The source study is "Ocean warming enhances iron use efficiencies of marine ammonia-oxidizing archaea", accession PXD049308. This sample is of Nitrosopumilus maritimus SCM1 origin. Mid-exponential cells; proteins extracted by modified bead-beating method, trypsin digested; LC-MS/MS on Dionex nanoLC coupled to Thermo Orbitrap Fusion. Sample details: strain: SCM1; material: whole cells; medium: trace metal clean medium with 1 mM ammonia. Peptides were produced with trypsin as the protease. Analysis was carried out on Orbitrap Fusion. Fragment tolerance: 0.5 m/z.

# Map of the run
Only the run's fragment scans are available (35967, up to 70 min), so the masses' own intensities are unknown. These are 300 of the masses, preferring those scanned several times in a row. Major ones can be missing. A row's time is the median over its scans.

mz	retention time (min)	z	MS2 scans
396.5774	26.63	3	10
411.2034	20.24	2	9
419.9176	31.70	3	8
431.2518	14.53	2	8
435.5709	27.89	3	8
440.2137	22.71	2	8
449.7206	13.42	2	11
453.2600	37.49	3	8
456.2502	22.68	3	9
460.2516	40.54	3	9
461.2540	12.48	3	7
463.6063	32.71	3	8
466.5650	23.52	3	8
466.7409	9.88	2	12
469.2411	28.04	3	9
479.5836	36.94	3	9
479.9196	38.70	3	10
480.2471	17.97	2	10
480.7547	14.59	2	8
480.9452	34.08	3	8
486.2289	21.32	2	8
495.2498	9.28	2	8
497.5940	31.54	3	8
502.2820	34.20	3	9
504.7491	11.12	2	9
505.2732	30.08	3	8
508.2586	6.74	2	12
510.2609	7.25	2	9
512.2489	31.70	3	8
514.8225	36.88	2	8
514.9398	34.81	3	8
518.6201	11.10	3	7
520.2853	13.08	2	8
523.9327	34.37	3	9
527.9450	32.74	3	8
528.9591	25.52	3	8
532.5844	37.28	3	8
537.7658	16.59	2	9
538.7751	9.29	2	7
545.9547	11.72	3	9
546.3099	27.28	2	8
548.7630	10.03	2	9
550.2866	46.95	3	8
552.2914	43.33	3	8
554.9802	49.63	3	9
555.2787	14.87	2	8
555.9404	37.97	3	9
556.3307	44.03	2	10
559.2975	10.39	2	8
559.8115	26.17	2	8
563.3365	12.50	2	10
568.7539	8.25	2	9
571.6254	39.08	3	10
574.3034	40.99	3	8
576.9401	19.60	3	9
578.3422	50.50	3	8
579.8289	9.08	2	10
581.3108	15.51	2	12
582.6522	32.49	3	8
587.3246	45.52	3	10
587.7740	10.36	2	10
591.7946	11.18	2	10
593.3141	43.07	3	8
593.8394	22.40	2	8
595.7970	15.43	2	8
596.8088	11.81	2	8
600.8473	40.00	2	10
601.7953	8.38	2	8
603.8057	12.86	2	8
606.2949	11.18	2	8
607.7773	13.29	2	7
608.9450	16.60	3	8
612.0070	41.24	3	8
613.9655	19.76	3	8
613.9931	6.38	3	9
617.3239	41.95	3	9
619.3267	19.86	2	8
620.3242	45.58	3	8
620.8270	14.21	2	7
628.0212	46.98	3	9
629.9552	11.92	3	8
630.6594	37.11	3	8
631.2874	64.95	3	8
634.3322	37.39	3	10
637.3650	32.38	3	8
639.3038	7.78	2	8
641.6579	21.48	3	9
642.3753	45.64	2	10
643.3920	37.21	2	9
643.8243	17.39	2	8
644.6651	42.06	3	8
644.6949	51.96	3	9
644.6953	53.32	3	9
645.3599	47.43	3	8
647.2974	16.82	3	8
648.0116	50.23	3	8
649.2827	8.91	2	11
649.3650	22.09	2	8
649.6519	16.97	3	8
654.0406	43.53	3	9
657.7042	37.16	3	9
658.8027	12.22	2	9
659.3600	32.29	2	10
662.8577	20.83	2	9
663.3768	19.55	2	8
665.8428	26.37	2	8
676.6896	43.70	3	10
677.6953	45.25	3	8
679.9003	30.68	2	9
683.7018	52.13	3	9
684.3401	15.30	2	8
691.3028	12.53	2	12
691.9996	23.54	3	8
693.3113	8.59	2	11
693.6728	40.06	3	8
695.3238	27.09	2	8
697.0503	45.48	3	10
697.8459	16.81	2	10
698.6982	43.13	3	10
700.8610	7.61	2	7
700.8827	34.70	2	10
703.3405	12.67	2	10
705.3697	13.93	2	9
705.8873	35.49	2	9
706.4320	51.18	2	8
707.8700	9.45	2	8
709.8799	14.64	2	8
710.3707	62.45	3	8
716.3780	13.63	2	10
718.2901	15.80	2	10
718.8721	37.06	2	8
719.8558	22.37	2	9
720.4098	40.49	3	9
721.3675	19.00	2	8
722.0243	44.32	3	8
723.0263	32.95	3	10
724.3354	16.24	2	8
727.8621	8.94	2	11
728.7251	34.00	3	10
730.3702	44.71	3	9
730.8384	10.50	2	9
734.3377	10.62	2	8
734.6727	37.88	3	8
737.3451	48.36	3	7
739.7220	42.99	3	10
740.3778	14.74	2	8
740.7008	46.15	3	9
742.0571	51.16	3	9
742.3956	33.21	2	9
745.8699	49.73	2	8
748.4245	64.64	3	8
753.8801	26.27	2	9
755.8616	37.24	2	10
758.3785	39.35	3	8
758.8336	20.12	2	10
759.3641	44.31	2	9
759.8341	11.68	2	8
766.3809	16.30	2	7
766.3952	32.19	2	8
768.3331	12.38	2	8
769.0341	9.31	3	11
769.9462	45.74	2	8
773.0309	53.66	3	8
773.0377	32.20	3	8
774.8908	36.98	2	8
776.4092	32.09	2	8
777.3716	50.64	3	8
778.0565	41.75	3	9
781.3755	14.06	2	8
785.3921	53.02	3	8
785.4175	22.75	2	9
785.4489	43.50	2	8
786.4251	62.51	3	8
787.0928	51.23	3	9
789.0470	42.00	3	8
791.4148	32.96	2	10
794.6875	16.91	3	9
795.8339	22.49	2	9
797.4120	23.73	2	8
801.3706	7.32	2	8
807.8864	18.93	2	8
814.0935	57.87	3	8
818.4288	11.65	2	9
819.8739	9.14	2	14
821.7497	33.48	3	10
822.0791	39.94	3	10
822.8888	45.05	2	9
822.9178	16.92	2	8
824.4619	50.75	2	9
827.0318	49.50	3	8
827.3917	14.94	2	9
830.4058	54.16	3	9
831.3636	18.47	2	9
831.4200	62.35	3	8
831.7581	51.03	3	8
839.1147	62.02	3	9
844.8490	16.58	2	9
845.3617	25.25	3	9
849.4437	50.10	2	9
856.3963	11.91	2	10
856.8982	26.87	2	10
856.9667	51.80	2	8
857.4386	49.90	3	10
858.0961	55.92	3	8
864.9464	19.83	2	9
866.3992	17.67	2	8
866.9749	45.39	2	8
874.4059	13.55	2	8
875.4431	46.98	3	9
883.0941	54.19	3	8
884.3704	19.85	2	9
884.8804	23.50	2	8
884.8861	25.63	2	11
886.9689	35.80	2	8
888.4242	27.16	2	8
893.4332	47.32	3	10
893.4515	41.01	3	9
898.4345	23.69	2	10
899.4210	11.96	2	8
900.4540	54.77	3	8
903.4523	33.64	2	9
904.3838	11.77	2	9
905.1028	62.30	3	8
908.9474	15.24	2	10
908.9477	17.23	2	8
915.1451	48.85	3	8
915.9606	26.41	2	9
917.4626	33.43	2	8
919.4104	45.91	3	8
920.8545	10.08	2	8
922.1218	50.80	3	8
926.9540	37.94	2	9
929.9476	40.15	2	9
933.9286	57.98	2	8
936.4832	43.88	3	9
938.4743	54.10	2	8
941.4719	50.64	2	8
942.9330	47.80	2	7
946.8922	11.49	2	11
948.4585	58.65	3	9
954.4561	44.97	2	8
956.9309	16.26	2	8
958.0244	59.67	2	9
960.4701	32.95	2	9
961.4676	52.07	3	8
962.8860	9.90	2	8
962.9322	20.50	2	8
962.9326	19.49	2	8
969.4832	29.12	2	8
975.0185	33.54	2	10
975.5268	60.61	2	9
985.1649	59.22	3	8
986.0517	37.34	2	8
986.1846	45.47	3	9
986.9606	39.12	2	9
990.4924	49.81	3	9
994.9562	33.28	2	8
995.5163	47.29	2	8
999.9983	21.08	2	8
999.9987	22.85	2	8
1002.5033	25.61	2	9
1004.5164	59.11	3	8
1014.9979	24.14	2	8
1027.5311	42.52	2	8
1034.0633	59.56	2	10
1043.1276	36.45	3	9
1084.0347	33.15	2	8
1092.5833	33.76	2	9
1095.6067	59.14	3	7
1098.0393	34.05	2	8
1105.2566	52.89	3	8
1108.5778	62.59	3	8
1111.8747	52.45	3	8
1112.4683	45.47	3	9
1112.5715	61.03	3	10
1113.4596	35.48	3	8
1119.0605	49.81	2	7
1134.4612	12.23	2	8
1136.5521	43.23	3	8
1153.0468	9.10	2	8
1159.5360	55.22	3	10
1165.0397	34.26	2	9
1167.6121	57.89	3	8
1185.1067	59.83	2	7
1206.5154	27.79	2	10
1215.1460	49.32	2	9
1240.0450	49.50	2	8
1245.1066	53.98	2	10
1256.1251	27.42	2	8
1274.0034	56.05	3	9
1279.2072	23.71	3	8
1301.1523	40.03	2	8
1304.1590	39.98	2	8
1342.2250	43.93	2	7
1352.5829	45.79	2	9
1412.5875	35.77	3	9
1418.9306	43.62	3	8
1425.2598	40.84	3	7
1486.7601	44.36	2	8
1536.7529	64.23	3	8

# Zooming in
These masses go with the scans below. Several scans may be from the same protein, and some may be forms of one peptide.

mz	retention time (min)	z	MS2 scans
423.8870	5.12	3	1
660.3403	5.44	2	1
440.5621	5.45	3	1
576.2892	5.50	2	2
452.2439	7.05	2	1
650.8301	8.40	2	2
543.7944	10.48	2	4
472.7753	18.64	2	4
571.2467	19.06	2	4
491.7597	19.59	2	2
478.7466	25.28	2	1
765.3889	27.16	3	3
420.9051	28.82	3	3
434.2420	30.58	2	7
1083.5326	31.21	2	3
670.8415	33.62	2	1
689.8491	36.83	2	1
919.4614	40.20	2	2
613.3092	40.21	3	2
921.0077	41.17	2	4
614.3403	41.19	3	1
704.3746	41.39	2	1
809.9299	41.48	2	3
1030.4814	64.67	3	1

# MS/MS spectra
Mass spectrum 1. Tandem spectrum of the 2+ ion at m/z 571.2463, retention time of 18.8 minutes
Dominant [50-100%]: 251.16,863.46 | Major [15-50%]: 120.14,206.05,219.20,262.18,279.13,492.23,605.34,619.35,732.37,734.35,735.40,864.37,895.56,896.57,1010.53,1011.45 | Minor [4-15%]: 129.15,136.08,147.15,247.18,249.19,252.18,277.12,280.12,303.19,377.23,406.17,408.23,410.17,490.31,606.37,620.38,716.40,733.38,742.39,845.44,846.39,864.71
Leading candidate: MFEELDDSR [very high]
From: Polysaccharide biosynthesis protein CapD (Nmar_0146, A9A1S5)
Fragment annotation: imm. F at 120.14, a(2) at 251.16, y(2) at 262.18, b(2) at 279.13, y(5)^2 at 303.19, y(3) at 377.23, b(3) at 408.23, y(4) at 492.23, y(5) at 605.34, y(5) iso1 at 606.37, y(6)-18 at 716.40, y(6) at 734.35, y(6) iso1 at 735.40, y(7)-18 at 845.44, y(7) at 863.46, y(7) iso1 at 864.37, y(8) at 1010.53, y(8) iso1 at 1011.45

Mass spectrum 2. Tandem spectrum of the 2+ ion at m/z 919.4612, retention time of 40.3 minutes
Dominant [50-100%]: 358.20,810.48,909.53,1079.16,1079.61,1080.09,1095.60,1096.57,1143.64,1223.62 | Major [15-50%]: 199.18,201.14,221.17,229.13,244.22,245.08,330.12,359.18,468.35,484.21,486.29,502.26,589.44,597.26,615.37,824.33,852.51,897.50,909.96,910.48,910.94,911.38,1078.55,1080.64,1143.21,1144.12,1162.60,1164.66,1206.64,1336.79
Leading candidate: TAEEALQWVSDNLHPK [high]
From: Adenosine 5'-phosphosulfate reductase (Nmar_0049, A9A540)
Fragment annotation: y(2) at 244.22, b(5)-18 at 484.21, b(5) at 502.26, b(6)-18 at 597.26, b(6) at 615.37, y(7) at 810.48, y(8) at 909.53, p-18^2 at 909.96, y(9)-17 at 1078.55, y(9) at 1095.60, y(9) iso1 at 1096.57, y(10)-17 at 1206.64, y(10) at 1223.62, y(11) at 1336.79

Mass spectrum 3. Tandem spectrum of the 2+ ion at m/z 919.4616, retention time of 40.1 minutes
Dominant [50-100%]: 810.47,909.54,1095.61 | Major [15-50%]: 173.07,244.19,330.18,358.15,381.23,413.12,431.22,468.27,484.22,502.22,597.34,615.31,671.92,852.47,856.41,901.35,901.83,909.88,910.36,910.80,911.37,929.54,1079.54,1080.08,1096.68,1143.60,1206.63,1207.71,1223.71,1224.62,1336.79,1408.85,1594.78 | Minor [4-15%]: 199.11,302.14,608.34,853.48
Same precursor as scan 2 and at about the same time. Shared peaks include scan 2's b(5), b(6), y(2), y(7), y(8), y(9), y(10) and y(11).
Leading candidate: TAEEALQWVSDNLHPK [very high]
From: Adenosine 5'-phosphosulfate reductase (Nmar_0049, A9A540)
Fragment annotation: b(2) at 173.07, y(2) at 244.19, b(3) at 302.14, y(3) at 381.23, b(4)-18 at 413.12, b(4) at 431.22, b(5)-18 at 484.22, b(5) at 502.22, b(6)-18 at 597.34, y(5) at 608.34, b(6) at 615.31, y(7) at 810.47, y(8) at 909.54, p-18^2 at 910.80, b(8) at 929.54, y(9) at 1095.61, y(9) iso1 at 1096.68, y(10)-17 at 1206.63, y(10)-17 iso1 at 1207.71, y(10) at 1223.71, y(10) iso1 at 1224.62, y(11) at 1336.79, b(14) at 1594.78

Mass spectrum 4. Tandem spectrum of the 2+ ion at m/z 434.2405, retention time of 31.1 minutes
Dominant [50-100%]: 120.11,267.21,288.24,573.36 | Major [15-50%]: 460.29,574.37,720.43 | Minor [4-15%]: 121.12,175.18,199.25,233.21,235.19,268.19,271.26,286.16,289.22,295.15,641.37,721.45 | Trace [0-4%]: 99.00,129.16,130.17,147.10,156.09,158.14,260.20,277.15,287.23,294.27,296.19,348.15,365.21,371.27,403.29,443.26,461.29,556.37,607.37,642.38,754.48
Leading candidate: FFIGDIR [very high]
From: Polysaccharide biosynthesis protein CapD (Nmar_0146, A9A1S5)
Fragment annotation: y(1) at 175.18, a(2) at 267.21, y(2)-17 at 271.26, y(2) at 288.24, b(2) at 295.15, y(3) at 403.29, y(4)-17 at 443.26, y(4) at 460.29, y(4) iso1 at 461.29, y(5)-17 at 556.37, y(5) at 573.36, y(5) iso1 at 574.37, y(6) at 720.43, y(6) iso1 at 721.45

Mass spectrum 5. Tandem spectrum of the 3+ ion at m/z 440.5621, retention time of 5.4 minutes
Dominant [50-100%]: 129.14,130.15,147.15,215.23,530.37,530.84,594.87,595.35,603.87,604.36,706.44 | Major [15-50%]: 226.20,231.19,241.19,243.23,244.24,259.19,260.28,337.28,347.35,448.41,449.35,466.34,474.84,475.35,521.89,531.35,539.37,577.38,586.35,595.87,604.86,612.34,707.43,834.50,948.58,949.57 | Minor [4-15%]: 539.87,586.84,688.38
Leading candidate: IEENKEETSLK [very high]
From: ORC1-type DNA replication protein (Nmar_0001, A9A4Z2)
Fragment annotation: y(1)-18 at 129.14, y(1) at 147.15, a(2) at 215.23, b(2) at 243.23, y(2) at 260.28, y(3) at 347.35, y(4) at 448.41, y(4) iso1 at 449.35, y(8)^2 at 474.84, b(9)-18^2 at 521.89, b(9)^2 at 530.84, y(9)^2 at 539.37, y(5) at 577.38, y(10)^2 at 603.87, y(6)-18 at 688.38, y(6) at 706.44, y(6) iso1 at 707.43, y(7) at 834.50, y(8) at 948.58, y(8) iso1 at 949.57

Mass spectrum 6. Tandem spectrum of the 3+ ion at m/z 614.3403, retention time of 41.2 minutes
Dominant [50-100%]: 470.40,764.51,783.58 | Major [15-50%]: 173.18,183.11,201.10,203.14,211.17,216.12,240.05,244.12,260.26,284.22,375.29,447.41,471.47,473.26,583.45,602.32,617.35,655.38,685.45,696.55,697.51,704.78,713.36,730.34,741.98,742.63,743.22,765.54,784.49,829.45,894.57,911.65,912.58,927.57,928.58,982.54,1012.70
Leading candidate: NTEQEQVTQSLLPILK [very high]
From: ORC1-type DNA replication protein (Nmar_0001, A9A4Z2)
Fragment annotation: b(3)^2 at 173.18, b(2) at 216.12, y(2) at 260.26, y(8)-18^2 at 447.41, y(4) at 470.40, y(4) iso1 at 471.47, b(4) at 473.26, y(5) at 583.45, b(5) at 602.32, y(6) at 696.55, b(6)-17 at 713.36, b(6) at 730.34, y(7) at 783.58, y(7) iso1 at 784.49, b(7) at 829.45, y(8)-17 at 894.57, y(8) at 911.65, y(8) iso1 at 912.58, y(9) at 1012.70

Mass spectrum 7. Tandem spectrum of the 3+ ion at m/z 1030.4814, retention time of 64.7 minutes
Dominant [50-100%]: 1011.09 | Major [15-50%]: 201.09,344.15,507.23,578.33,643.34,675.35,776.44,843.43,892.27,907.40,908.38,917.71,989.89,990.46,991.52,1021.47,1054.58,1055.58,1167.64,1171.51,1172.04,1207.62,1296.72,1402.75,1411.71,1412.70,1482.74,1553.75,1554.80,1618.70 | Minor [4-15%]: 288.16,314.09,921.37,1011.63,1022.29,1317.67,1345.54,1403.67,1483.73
Leading candidate: ISEAFEAESVDESALNLC(+57.02)AALAGGEHGDAR [low]
From: ORC1-type DNA replication protein (Nmar_0001, A9A4Z2), if the peptide is right
Fragment annotation: b(2) at 201.09, y(3)-17 at 344.15, y(18)^2 at 892.27, b(20)^2 at 1054.58, y(23)^2 at 1171.51, y(26)^2 at 1345.54

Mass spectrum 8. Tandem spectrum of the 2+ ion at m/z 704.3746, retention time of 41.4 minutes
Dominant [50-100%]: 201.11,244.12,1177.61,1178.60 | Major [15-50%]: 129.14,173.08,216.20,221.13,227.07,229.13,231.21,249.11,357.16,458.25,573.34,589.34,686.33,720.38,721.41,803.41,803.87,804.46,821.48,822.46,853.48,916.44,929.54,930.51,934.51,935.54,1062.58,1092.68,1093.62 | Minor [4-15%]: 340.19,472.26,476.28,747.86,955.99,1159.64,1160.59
Leading candidate: TFKDDLTLQDIV [very high]
From: ORC1-type DNA replication protein (Nmar_0001, A9A4Z2)
Fragment annotation: a(2) at 221.13, y(2) at 231.21, b(2) at 249.11, b(5)-18 at 589.34, b(6) at 720.38, b(6) iso1 at 721.41, b(7)-18 at 803.41, b(7) at 821.48, b(7) iso1 at 822.46, y(8) at 916.44, b(8) at 934.51, b(8) iso1 at 935.54, b(9) at 1062.58, y(10) at 1159.64, b(10) at 1177.61, b(10) iso1 at 1178.60

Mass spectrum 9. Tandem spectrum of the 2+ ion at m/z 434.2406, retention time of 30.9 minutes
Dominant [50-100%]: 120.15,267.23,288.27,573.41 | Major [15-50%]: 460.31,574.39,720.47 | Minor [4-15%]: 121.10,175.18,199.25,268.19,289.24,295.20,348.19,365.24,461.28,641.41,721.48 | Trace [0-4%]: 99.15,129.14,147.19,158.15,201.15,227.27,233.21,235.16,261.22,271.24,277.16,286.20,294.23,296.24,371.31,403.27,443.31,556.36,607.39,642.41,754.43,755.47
Same precursor as scan 4 and at about the same time. Recurring here: scan 4's b(2), y(1), y(2), y(3), y(4), y(5) and y(6).
Leading candidate: FFIGDIR [very high]
From: Polysaccharide biosynthesis protein CapD (Nmar_0146, A9A1S5)
Fragment annotation: y(1) at 175.18, a(2) at 267.23, y(2)-17 at 271.24, b(2)-18 at 277.16, y(2) at 288.27, b(2) at 295.20, y(3) at 403.27, y(4) at 460.31, y(4) iso1 at 461.28, y(5)-17 at 556.36, y(5) at 573.41, y(5) iso1 at 574.39, y(6) at 720.47, y(6) iso1 at 721.48

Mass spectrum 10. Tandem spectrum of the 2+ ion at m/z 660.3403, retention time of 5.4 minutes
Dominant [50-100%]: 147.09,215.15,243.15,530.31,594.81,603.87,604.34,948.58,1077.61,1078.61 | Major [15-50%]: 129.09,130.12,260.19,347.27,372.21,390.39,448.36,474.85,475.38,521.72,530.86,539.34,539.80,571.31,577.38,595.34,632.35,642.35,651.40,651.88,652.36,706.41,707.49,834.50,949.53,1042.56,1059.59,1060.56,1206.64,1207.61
The same neutral mass as scan 5, in a different charge state and at about the same time. Shared peaks include that scan's y(4), y(5), y(6), y(7), y(8), y(8)^2, y(9)^2 and y(10)^2.
Leading candidate: IEENKEETSLK [very high]
From: ORC1-type DNA replication protein (Nmar_0001, A9A4Z2)
Fragment annotation: y(1)-18 at 129.09, y(1) at 147.09, a(2) at 215.15, b(2) at 243.15, y(2) at 260.19, y(3) at 347.27, b(3) at 372.21, y(4) at 448.36, y(8)^2 at 474.85, y(9)^2 at 539.34, y(5) at 577.38, y(10)^2 at 603.87, p-18^2 at 651.40, y(6) at 706.41, y(6) iso1 at 707.49, y(7) at 834.50, y(8) at 948.58, y(8) iso1 at 949.53, b(9)-18 at 1042.56, y(9)-18 at 1059.59, b(9) at 1060.56, y(9) at 1077.61, y(9) iso1 at 1078.61, y(10) at 1206.64, y(10) iso1 at 1207.61

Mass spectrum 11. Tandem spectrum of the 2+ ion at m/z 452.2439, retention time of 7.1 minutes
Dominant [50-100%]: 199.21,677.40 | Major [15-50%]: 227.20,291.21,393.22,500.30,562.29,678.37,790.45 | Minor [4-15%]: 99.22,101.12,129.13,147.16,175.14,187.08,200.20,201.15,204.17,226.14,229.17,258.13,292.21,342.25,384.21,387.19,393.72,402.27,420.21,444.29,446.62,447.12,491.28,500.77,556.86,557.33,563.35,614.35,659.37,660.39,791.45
Leading candidate: LLDAAESGK [very high]
From: ORC1-type DNA replication protein (Nmar_0001, A9A4Z2)
Fragment annotation: y(1)-18 at 129.13, y(1) at 147.16, y(2)-17 at 187.08, a(2) at 199.21, y(2) at 204.17, b(2) at 227.20, y(3) at 291.21, b(3) at 342.25, y(4)-18 at 402.27, y(4) at 420.21, y(5) at 491.28, y(6) at 562.29, y(6) iso1 at 563.35, y(7)-18 at 659.37, y(7) at 677.40, y(7) iso1 at 678.37, y(8) at 790.45, y(8) iso1 at 791.45

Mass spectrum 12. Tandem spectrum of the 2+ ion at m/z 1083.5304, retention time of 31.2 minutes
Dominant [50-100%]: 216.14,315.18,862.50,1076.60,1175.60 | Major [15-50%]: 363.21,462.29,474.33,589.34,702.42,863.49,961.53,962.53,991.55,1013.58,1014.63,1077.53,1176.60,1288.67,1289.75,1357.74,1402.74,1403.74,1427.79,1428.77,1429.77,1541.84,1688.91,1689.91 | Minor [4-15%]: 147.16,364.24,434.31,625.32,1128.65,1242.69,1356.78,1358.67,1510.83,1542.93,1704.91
Leading candidate: TNVYGTQNLVDVC(+57.02)LDNNVK [very high]
From: Polysaccharide biosynthesis protein CapD (Nmar_0146, A9A1S5)
Fragment annotation: y(1) at 147.16, b(2) at 216.14, b(3) at 315.18, y(4) at 474.33, y(5) at 589.34, y(6) at 702.42, y(7) at 862.50, y(7) iso1 at 863.49, y(8) at 961.53, y(8) iso1 at 962.53, b(9) at 991.55, y(9) at 1076.60, y(9) iso1 at 1077.53, y(10) at 1175.60, y(10) iso1 at 1176.60, y(11) at 1288.67, y(11) iso1 at 1289.75, y(12) at 1402.74, y(15) at 1688.91, y(15) iso1 at 1689.91

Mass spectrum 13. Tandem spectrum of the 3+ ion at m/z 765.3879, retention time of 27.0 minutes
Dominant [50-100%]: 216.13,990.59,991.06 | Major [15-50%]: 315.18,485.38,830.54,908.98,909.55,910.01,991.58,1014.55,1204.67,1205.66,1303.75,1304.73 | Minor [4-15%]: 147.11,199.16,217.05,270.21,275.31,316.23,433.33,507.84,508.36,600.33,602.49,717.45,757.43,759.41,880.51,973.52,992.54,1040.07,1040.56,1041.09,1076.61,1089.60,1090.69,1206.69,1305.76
Against scan 12, the neutral mass is about 128.10 Da heavier. The peaks in common include that scan's b(2), b(3) and y(1). Shifted by that mass: scan 12's y(4) to 602.49 (y(5) here), y(5) to 717.45 (y(6) here), y(6) to 830.54 (y(7) here), y(7) to 990.59 (y(8) here), y(8) to 1089.60 (y(9) here).
Leading candidate: TNVYGTQNLVDVC(+57.02)LDNNVKK [very high]
From: Polysaccharide biosynthesis protein CapD (Nmar_0146, A9A1S5)
Fragment annotation: y(1) at 147.11, b(2)-17 at 199.16, b(2) at 216.13, y(2) at 275.31, b(3) at 315.18, y(5) at 602.49, y(6) at 717.45, p-18^3 at 759.41, y(7) at 830.54, y(15)^2 at 880.51, y(16)^2 at 908.98, b(9)-18 or y(8)-17 at 973.52, y(8) at 990.59, y(18)^2 at 1040.07, y(9) at 1089.60, y(10) at 1204.67, y(11) at 1303.75

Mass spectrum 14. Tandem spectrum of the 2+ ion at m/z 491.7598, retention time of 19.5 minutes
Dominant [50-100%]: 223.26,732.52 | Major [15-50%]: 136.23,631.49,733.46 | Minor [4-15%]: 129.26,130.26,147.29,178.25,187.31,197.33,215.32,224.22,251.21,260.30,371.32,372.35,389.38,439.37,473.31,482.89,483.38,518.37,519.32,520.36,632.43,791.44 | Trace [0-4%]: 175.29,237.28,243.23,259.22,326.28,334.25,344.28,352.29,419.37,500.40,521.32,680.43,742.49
Leading candidate: SYTLEELK [very high]
From: Polysaccharide biosynthesis protein CapD (Nmar_0146, A9A1S5)
Fragment annotation: y(1)-18 at 129.26, imm. Y at 136.23, y(1) at 147.29, a(2) at 223.26, y(2)-17 at 243.23, b(2) at 251.21, y(2) at 260.30, b(3)-18 at 334.25, b(3) at 352.29, y(3)-18 at 371.32, y(3)-17 at 372.35, y(3) at 389.38, p-18^2 at 482.89, y(4)-18 at 500.40, y(4) at 518.37, y(5) at 631.49, y(5) iso1 at 632.43, y(6) at 732.52, y(6) iso1 at 733.46

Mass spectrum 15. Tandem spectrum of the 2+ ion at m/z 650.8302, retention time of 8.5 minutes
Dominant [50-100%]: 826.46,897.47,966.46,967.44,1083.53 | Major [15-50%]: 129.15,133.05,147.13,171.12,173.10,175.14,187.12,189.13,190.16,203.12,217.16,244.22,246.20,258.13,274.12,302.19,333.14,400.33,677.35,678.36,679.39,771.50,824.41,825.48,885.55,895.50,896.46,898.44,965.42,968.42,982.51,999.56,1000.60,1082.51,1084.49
Leading candidate: SDVNNGNSLGPVK [very high]
From: Uncharacterized protein (Nmar_0857, A9A1B8)
Fragment annotation: y(1)-18 at 129.15, y(1) at 147.13, a(2) at 175.14, b(2) at 203.12, y(2) at 246.20, a(3) at 274.12, b(3) at 302.19, y(4) at 400.33, y(8) at 771.50, y(9) at 885.55, y(10)-17 at 982.51, y(10) at 999.56, y(10) iso1 at 1000.60

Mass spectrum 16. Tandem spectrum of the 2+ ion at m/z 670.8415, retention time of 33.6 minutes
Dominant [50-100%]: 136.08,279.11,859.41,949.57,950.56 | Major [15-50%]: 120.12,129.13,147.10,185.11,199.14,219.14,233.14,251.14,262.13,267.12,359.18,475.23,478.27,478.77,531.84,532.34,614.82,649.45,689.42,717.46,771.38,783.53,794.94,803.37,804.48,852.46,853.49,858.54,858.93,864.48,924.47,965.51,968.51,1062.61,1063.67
Leading candidate: YDLPYNSLLDK [very high]
From: Adenosine 5'-phosphosulfate reductase (Nmar_0049, A9A540)
Fragment annotation: y(1)-18 at 129.13, y(1) at 147.10, a(2) at 251.14, y(2) at 262.13, b(2) at 279.11, y(8)^2 at 475.23, y(9)^2 at 531.84, y(6) at 689.42, y(7) at 852.46, y(8) at 949.57, y(8) iso1 at 950.56, y(9) at 1062.61, y(9) iso1 at 1063.67

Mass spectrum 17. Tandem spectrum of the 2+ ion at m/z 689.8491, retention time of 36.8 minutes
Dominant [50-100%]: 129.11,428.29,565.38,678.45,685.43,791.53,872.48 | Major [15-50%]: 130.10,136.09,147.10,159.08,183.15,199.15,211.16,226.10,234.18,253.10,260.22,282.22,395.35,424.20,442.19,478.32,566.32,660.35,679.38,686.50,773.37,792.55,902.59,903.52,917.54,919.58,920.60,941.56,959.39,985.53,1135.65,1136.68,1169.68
Leading candidate: ENSEQIISSMLK [very high]
From: Uncharacterized protein (Nmar_1187, A9A5S8)
Fragment annotation: y(1)-18 at 129.11, y(1) at 147.10, b(2)-18 at 226.10, y(2) at 260.22, b(4)-18 at 442.19, y(4) at 478.32, y(5) at 565.38, y(5) iso1 at 566.32, y(6)-18 at 660.35, y(6) at 678.45, y(6) iso1 at 679.38, y(7) at 791.53, y(7) iso1 at 792.55, y(8)-17 at 902.59, y(8) at 919.58, y(8) iso1 at 920.60, y(10) at 1135.65, y(10) iso1 at 1136.68

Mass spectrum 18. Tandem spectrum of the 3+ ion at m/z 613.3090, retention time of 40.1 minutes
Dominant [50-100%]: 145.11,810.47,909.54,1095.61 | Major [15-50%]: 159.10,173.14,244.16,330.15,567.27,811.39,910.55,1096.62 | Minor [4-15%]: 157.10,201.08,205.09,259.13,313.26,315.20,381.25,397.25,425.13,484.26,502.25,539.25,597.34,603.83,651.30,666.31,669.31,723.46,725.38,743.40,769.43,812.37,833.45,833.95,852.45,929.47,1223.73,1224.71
Same neutral mass as scan 2, at another charge and at about the same time. Recurring here: that scan's b(5), y(2), y(7), y(8), y(9) and y(10).
Leading candidate: TAEEALQWVSDNLHPK [very high]
From: Adenosine 5'-phosphosulfate reductase (Nmar_0049, A9A540)
Fragment annotation: a(2) at 145.11, imm. W at 159.10, b(2) at 173.14, y(2) at 244.16, y(3) at 381.25, b(5)-18 at 484.26, b(5) at 502.25, b(6)-18 at 597.34, y(11)^2 at 669.31, y(6) at 723.46, b(7)-18 at 725.38, b(7) at 743.40, y(7) at 810.47, y(7) iso1 at 811.39, y(14)^2 at 833.45, y(8) at 909.54, y(8) iso1 at 910.55, b(8) at 929.47, y(9) at 1095.61, y(9) iso1 at 1096.62, y(10) at 1223.73, y(10) iso1 at 1224.71

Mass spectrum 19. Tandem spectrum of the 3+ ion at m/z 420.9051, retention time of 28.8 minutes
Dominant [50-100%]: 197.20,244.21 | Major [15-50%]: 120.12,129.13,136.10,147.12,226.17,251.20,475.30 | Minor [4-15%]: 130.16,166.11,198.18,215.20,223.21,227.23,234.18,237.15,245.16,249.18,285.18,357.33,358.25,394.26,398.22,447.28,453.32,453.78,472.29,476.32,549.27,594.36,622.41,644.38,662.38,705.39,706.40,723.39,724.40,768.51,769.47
Leading candidate: EILHFTYIPK [very high]
From: ORC1-type DNA replication protein (Nmar_0001, A9A4Z2)
Fragment annotation: imm. F at 120.12, y(1)-18 at 129.13, imm. Y at 136.10, y(1) at 147.12, a(2) at 215.20, y(2)-18 or b(2)-17 at 226.17, y(2) at 244.21, y(3) at 357.33, b(4)-18 at 475.30, b(4)-18 iso1 at 476.32, b(5)-18 at 622.41, b(6)-18 at 723.39, b(6)-18 iso1 at 724.40, y(6) at 768.51, y(6) iso1 at 769.47

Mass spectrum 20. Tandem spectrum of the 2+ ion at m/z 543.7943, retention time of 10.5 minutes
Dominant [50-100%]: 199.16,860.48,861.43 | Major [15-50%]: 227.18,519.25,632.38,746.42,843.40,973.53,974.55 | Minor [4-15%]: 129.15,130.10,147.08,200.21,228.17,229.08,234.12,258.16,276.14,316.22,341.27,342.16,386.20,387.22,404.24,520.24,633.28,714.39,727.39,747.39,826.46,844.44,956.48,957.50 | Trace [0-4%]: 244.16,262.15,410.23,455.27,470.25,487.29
Leading candidate: ILNNIDQEK [very high]
From: ORC1-type DNA replication protein (Nmar_0001, A9A4Z2)
Fragment annotation: y(1)-18 at 129.15, y(1) at 147.08, a(2) at 199.16, b(2) at 227.18, y(2)-18 at 258.16, y(2) at 276.14, b(3) at 341.27, y(3)-18 at 386.20, y(3) at 404.24, b(4) at 455.27, y(8)^2 at 487.29, y(4) at 519.25, y(4) iso1 at 520.24, y(5) at 632.38, y(5) iso1 at 633.28, y(6) at 746.42, y(6) iso1 at 747.39, y(7)-17 at 843.40, y(7)-17 iso1 at 844.44, y(7) at 860.48, y(7) iso1 at 861.43, y(8)-17 at 956.48, y(8)-17 iso1 at 957.50, y(8) at 973.53, y(8) iso1 at 974.55

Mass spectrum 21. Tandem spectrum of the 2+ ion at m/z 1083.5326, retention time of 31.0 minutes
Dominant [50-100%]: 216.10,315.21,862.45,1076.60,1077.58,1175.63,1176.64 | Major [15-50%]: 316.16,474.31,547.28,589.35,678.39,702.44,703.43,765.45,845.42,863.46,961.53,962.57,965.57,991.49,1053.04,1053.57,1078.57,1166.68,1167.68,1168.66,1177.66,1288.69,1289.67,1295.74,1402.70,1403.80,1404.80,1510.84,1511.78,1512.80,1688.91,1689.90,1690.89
Same precursor as scan 12 and at about the same time. Recurring here: scan 12's y(6), y(7), y(8), y(9), y(10), y(11), y(12) and y(15).
Leading candidate: TNVYGTQNLVDVC(+57.02)LDNNVK [very high]
From: Polysaccharide biosynthesis protein CapD (Nmar_0146, A9A1S5)
Fragment annotation: b(2) at 216.10, b(3) at 315.21, y(4) at 474.31, y(5) at 589.35, y(6) at 702.44, y(7)-17 or y(15)^2 at 845.42, y(7) at 862.45, y(7) iso1 at 863.46, y(8) at 961.53, b(9) at 991.49, y(9) at 1076.60, y(10) at 1175.63, y(11) at 1288.69, y(11) iso1 at 1289.67, y(12) at 1402.70, y(15) at 1688.91

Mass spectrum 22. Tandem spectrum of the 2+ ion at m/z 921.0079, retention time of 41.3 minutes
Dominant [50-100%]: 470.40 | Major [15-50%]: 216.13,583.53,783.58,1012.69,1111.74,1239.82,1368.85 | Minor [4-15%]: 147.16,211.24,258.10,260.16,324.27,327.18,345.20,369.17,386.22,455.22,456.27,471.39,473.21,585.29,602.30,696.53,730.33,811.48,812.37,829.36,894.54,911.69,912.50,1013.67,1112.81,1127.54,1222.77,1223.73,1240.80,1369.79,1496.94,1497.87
Same neutral mass as scan 6, at another charge and at about the same time. The peaks in common include that scan's b(7), y(2), y(4), y(5), y(6), y(7), y(8) and y(9).
Leading candidate: NTEQEQVTQSLLPILK [very high]
From: ORC1-type DNA replication protein (Nmar_0001, A9A4Z2)
Fragment annotation: y(1) at 147.16, b(2) at 216.13, y(2) at 260.16, b(3)-18 at 327.18, b(3) at 345.20, b(4)-18 at 455.22, y(4) at 470.40, y(4) iso1 at 471.39, b(4) at 473.21, y(5) at 583.53, b(5)-17 at 585.29, b(5) at 602.30, y(6) at 696.53, b(6) at 730.33, y(7) at 783.58, b(7)-18 at 811.48, b(7)-17 at 812.37, b(7) at 829.36, y(8)-17 at 894.54, y(8) at 911.69, y(9) at 1012.69, y(9) iso1 at 1013.67, y(10) at 1111.74, y(10) iso1 at 1112.81, b(10)-18 at 1127.54, y(11)-17 at 1222.77, y(11)-17 iso1 at 1223.73, y(11) at 1239.82, y(11) iso1 at 1240.80, y(12) at 1368.85, y(12) iso1 at 1369.79, y(13) at 1496.94, y(13) iso1 at 1497.87

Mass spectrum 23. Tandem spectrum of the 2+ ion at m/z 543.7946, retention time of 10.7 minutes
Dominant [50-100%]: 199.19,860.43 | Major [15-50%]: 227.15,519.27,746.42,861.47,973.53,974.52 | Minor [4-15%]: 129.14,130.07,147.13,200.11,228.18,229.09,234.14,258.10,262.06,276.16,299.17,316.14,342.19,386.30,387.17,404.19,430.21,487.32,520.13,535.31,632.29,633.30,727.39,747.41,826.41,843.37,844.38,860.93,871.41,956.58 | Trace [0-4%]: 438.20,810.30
The same precursor as scan 20 and at about the same time. Shared peaks include that scan's y(2), y(3), y(4), y(5), y(6), y(7), y(8) and y(8)^2.
Leading candidate: ILNNIDQEK [very high]
From: ORC1-type DNA replication protein (Nmar_0001, A9A4Z2)
Fragment annotation: y(1)-18 at 129.14, y(1) at 147.13, a(2) at 199.19, b(2) at 227.15, y(2)-18 at 258.10, y(2) at 276.16, y(3)-18 at 386.30, y(3) at 404.19, b(4)-17 at 438.20, y(8)^2 at 487.32, y(4) at 519.27, y(4) iso1 at 520.13, y(5) at 632.29, y(5) iso1 at 633.30, y(6) at 746.42, y(6) iso1 at 747.41, y(7)-17 at 843.37, y(7)-17 iso1 at 844.38, y(7) at 860.43, y(8)-17 at 956.58, y(8) at 973.53, y(8) iso1 at 974.52

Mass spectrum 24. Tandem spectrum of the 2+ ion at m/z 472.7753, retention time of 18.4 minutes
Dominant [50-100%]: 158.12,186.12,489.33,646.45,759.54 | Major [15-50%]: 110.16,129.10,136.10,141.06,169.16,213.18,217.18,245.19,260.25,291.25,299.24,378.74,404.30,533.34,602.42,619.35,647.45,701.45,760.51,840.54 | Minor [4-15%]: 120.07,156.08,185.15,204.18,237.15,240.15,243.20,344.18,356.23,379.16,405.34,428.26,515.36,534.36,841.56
Leading candidate: NAIIELSGK [very high]
From: Polysaccharide biosynthesis protein CapD (Nmar_0146, A9A1S5)
Fragment annotation: y(1)-18 at 129.10, a(2) at 158.12, b(2)-17 at 169.16, b(2) at 186.12, y(2) at 204.18, y(3) at 291.25, b(3) at 299.24, y(4) at 404.30, y(4) iso1 at 405.34, y(5)-18 at 515.36, y(5) at 533.34, y(5) iso1 at 534.36, y(6) at 646.45, y(6) iso1 at 647.45, y(7) at 759.54, y(7) iso1 at 760.51

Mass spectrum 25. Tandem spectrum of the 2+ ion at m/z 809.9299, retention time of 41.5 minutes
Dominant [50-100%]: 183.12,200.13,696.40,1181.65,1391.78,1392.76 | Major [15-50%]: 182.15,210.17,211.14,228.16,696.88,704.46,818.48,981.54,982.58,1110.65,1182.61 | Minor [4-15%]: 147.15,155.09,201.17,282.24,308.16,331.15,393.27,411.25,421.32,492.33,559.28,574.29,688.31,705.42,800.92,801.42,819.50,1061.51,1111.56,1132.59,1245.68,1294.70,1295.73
Leading candidate: QVPIAEYNPFEAIK [very high]
From: Polysaccharide biosynthesis protein CapD (Nmar_0146, A9A1S5)
Fragment annotation: y(1) at 147.15, a(2) at 200.13, b(2)-18 at 210.17, b(2)-17 at 211.14, b(2) at 228.16, b(3)-17 at 308.16, y(3) at 331.15, b(4)-17 at 421.32, b(5)-17 at 492.33, y(12)^2 at 696.40, y(6) at 704.46, y(6) iso1 at 705.42, p-18^2 at 800.92, y(7) at 818.48, y(7) iso1 at 819.50, y(8) at 981.54, y(8) iso1 at 982.58, y(9) at 1110.65, y(9) iso1 at 1111.56, y(10) at 1181.65, y(10) iso1 at 1182.61, y(11) at 1294.70, y(11) iso1 at 1295.73, y(12) at 1391.78, y(12) iso1 at 1392.76

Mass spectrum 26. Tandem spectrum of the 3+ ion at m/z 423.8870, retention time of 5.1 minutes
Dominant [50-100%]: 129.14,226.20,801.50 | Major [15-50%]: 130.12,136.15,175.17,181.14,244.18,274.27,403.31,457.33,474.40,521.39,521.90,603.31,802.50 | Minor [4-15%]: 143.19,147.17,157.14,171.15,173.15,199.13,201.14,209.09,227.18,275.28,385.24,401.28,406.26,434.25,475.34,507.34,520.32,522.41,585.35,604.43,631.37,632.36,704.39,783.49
Leading candidate: QEEHKTLQEK [low] / TYRVYLDDPK [very low]
More than one peptide fits the precursor and some of the fragments.
From: Blue (Type 1) copper domain protein (Nmar_1161, A9A5Q2), if the peptide is right
Fragment annotation, assuming the first: y(1)-18 at 129.14, y(1) at 147.17

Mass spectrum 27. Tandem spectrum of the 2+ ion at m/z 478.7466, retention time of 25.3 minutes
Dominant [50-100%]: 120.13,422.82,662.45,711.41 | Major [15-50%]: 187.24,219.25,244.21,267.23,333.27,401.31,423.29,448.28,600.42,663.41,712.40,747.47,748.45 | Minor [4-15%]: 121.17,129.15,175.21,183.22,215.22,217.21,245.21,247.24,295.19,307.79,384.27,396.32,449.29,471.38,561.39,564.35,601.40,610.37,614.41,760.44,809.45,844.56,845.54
Leading candidate: FFTLDTGR [very high]
From: Adenosine 5'-phosphosulfate reductase (Nmar_0049, A9A540)
Fragment annotation: y(1) at 175.21, y(2)-17 at 215.22, a(2) at 267.23, b(2) at 295.19, y(3) at 333.27, b(3) at 396.32, y(4) at 448.28, y(5) at 561.39, y(6) at 662.45, y(6) iso1 at 663.41, y(7) at 809.45

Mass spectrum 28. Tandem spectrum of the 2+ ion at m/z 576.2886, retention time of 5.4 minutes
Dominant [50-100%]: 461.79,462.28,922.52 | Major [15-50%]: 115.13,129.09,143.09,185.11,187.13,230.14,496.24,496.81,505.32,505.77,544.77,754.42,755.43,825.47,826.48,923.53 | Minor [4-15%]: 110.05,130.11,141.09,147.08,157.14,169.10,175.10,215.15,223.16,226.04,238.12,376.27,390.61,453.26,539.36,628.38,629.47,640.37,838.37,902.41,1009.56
Leading candidate: AASPANTYGATK [very high]
From: Polysaccharide biosynthesis protein CapD (Nmar_0146, A9A1S5)
Fragment annotation: a(2) at 115.13, y(1)-18 at 129.09, b(2) at 143.09, y(1) at 147.08, b(3) at 230.14, y(4) at 376.27, y(9)^2 at 461.79, y(10)^2 at 505.32, y(5) at 539.36, y(6) at 640.37, y(7) at 754.42, y(7) iso1 at 755.43, y(8) at 825.47, y(8) iso1 at 826.48, y(9) at 922.52, y(9) iso1 at 923.53, y(10) at 1009.56

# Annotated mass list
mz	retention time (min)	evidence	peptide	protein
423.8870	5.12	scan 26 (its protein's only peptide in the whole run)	QEEHKTLQEK (only a guess)	Blue (Type 1) copper domain protein (A9A5Q2), if the peptide is right (rests on one peptide)
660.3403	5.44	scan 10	IEENKEETSLK	ORC1-type DNA replication protein (A9A4Z2)
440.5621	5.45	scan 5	IEENKEETSLK	ORC1-type DNA replication protein (A9A4Z2)
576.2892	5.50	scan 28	AASPANTYGATK	Polysaccharide biosynthesis protein CapD (A9A1S5)
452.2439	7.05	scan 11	LLDAAESGK	ORC1-type DNA replication protein (A9A4Z2)
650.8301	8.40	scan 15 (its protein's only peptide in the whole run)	SDVNNGNSLGPVK	Uncharacterized protein (A9A1B8) (rests on one peptide)
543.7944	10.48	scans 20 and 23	ILNNIDQEK	ORC1-type DNA replication protein (A9A4Z2)
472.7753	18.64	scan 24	NAIIELSGK	Polysaccharide biosynthesis protein CapD (A9A1S5)
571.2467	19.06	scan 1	MFEELDDSR	Polysaccharide biosynthesis protein CapD (A9A1S5)
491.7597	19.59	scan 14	SYTLEELK	Polysaccharide biosynthesis protein CapD (A9A1S5)
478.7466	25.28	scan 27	FFTLDTGR	Adenosine 5'-phosphosulfate reductase (A9A540)
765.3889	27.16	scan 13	TNVYGTQNLVDVC(+57.02)LDNNVKK	Polysaccharide biosynthesis protein CapD (A9A1S5)
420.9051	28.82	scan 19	EILHFTYIPK	ORC1-type DNA replication protein (A9A4Z2)
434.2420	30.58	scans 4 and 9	FFIGDIR	Polysaccharide biosynthesis protein CapD (A9A1S5)
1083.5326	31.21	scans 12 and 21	TNVYGTQNLVDVC(+57.02)LDNNVK	Polysaccharide biosynthesis protein CapD (A9A1S5)
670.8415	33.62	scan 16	YDLPYNSLLDK	Adenosine 5'-phosphosulfate reductase (A9A540)
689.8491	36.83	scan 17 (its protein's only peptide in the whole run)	ENSEQIISSMLK	Uncharacterized protein (A9A5S8) (rests on one peptide)
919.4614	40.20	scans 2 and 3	TAEEALQWVSDNLHPK	Adenosine 5'-phosphosulfate reductase (A9A540)
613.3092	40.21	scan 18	TAEEALQWVSDNLHPK	Adenosine 5'-phosphosulfate reductase (A9A540)
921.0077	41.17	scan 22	NTEQEQVTQSLLPILK	ORC1-type DNA replication protein (A9A4Z2)
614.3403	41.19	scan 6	NTEQEQVTQSLLPILK	ORC1-type DNA replication protein (A9A4Z2)
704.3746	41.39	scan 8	TFKDDLTLQDIV	ORC1-type DNA replication protein (A9A4Z2)
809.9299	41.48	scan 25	QVPIAEYNPFEAIK	Polysaccharide biosynthesis protein CapD (A9A1S5)
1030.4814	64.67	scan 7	ISEAFEAESVDESALNLC(+57.02)AALAGGEHGDAR (uncertain)	ORC1-type DNA replication protein (A9A4Z2), if the peptide is right

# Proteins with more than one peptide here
- Scans 1, 4, 9, 12, 13, 14, 21, 24, 25 and 28: 8 peptides of Polysaccharide biosynthesis protein CapD (Nmar_0146, A9A1S5). These scans cover residues 45-53, 56-62, 85-118, 127-138 and 228-244 of its 329 residues.
- Scans 2, 3, 16, 18 and 27: 3 peptides of Adenosine 5'-phosphosulfate reductase (Nmar_0049, A9A540). These scans cover residues 18-33, 60-67 and 186-196 of its 241 residues.
- Scans 5, 6, 8, 10, 11, 19, 20, 22 and 23: 6 peptides of ORC1-type DNA replication protein (Nmar_0001, A9A4Z2). These scans cover residues 8-16, 23-32, 38-53, 137-145, 293-303 and 389-400 of its 400 residues. Scan 7 may belong here too.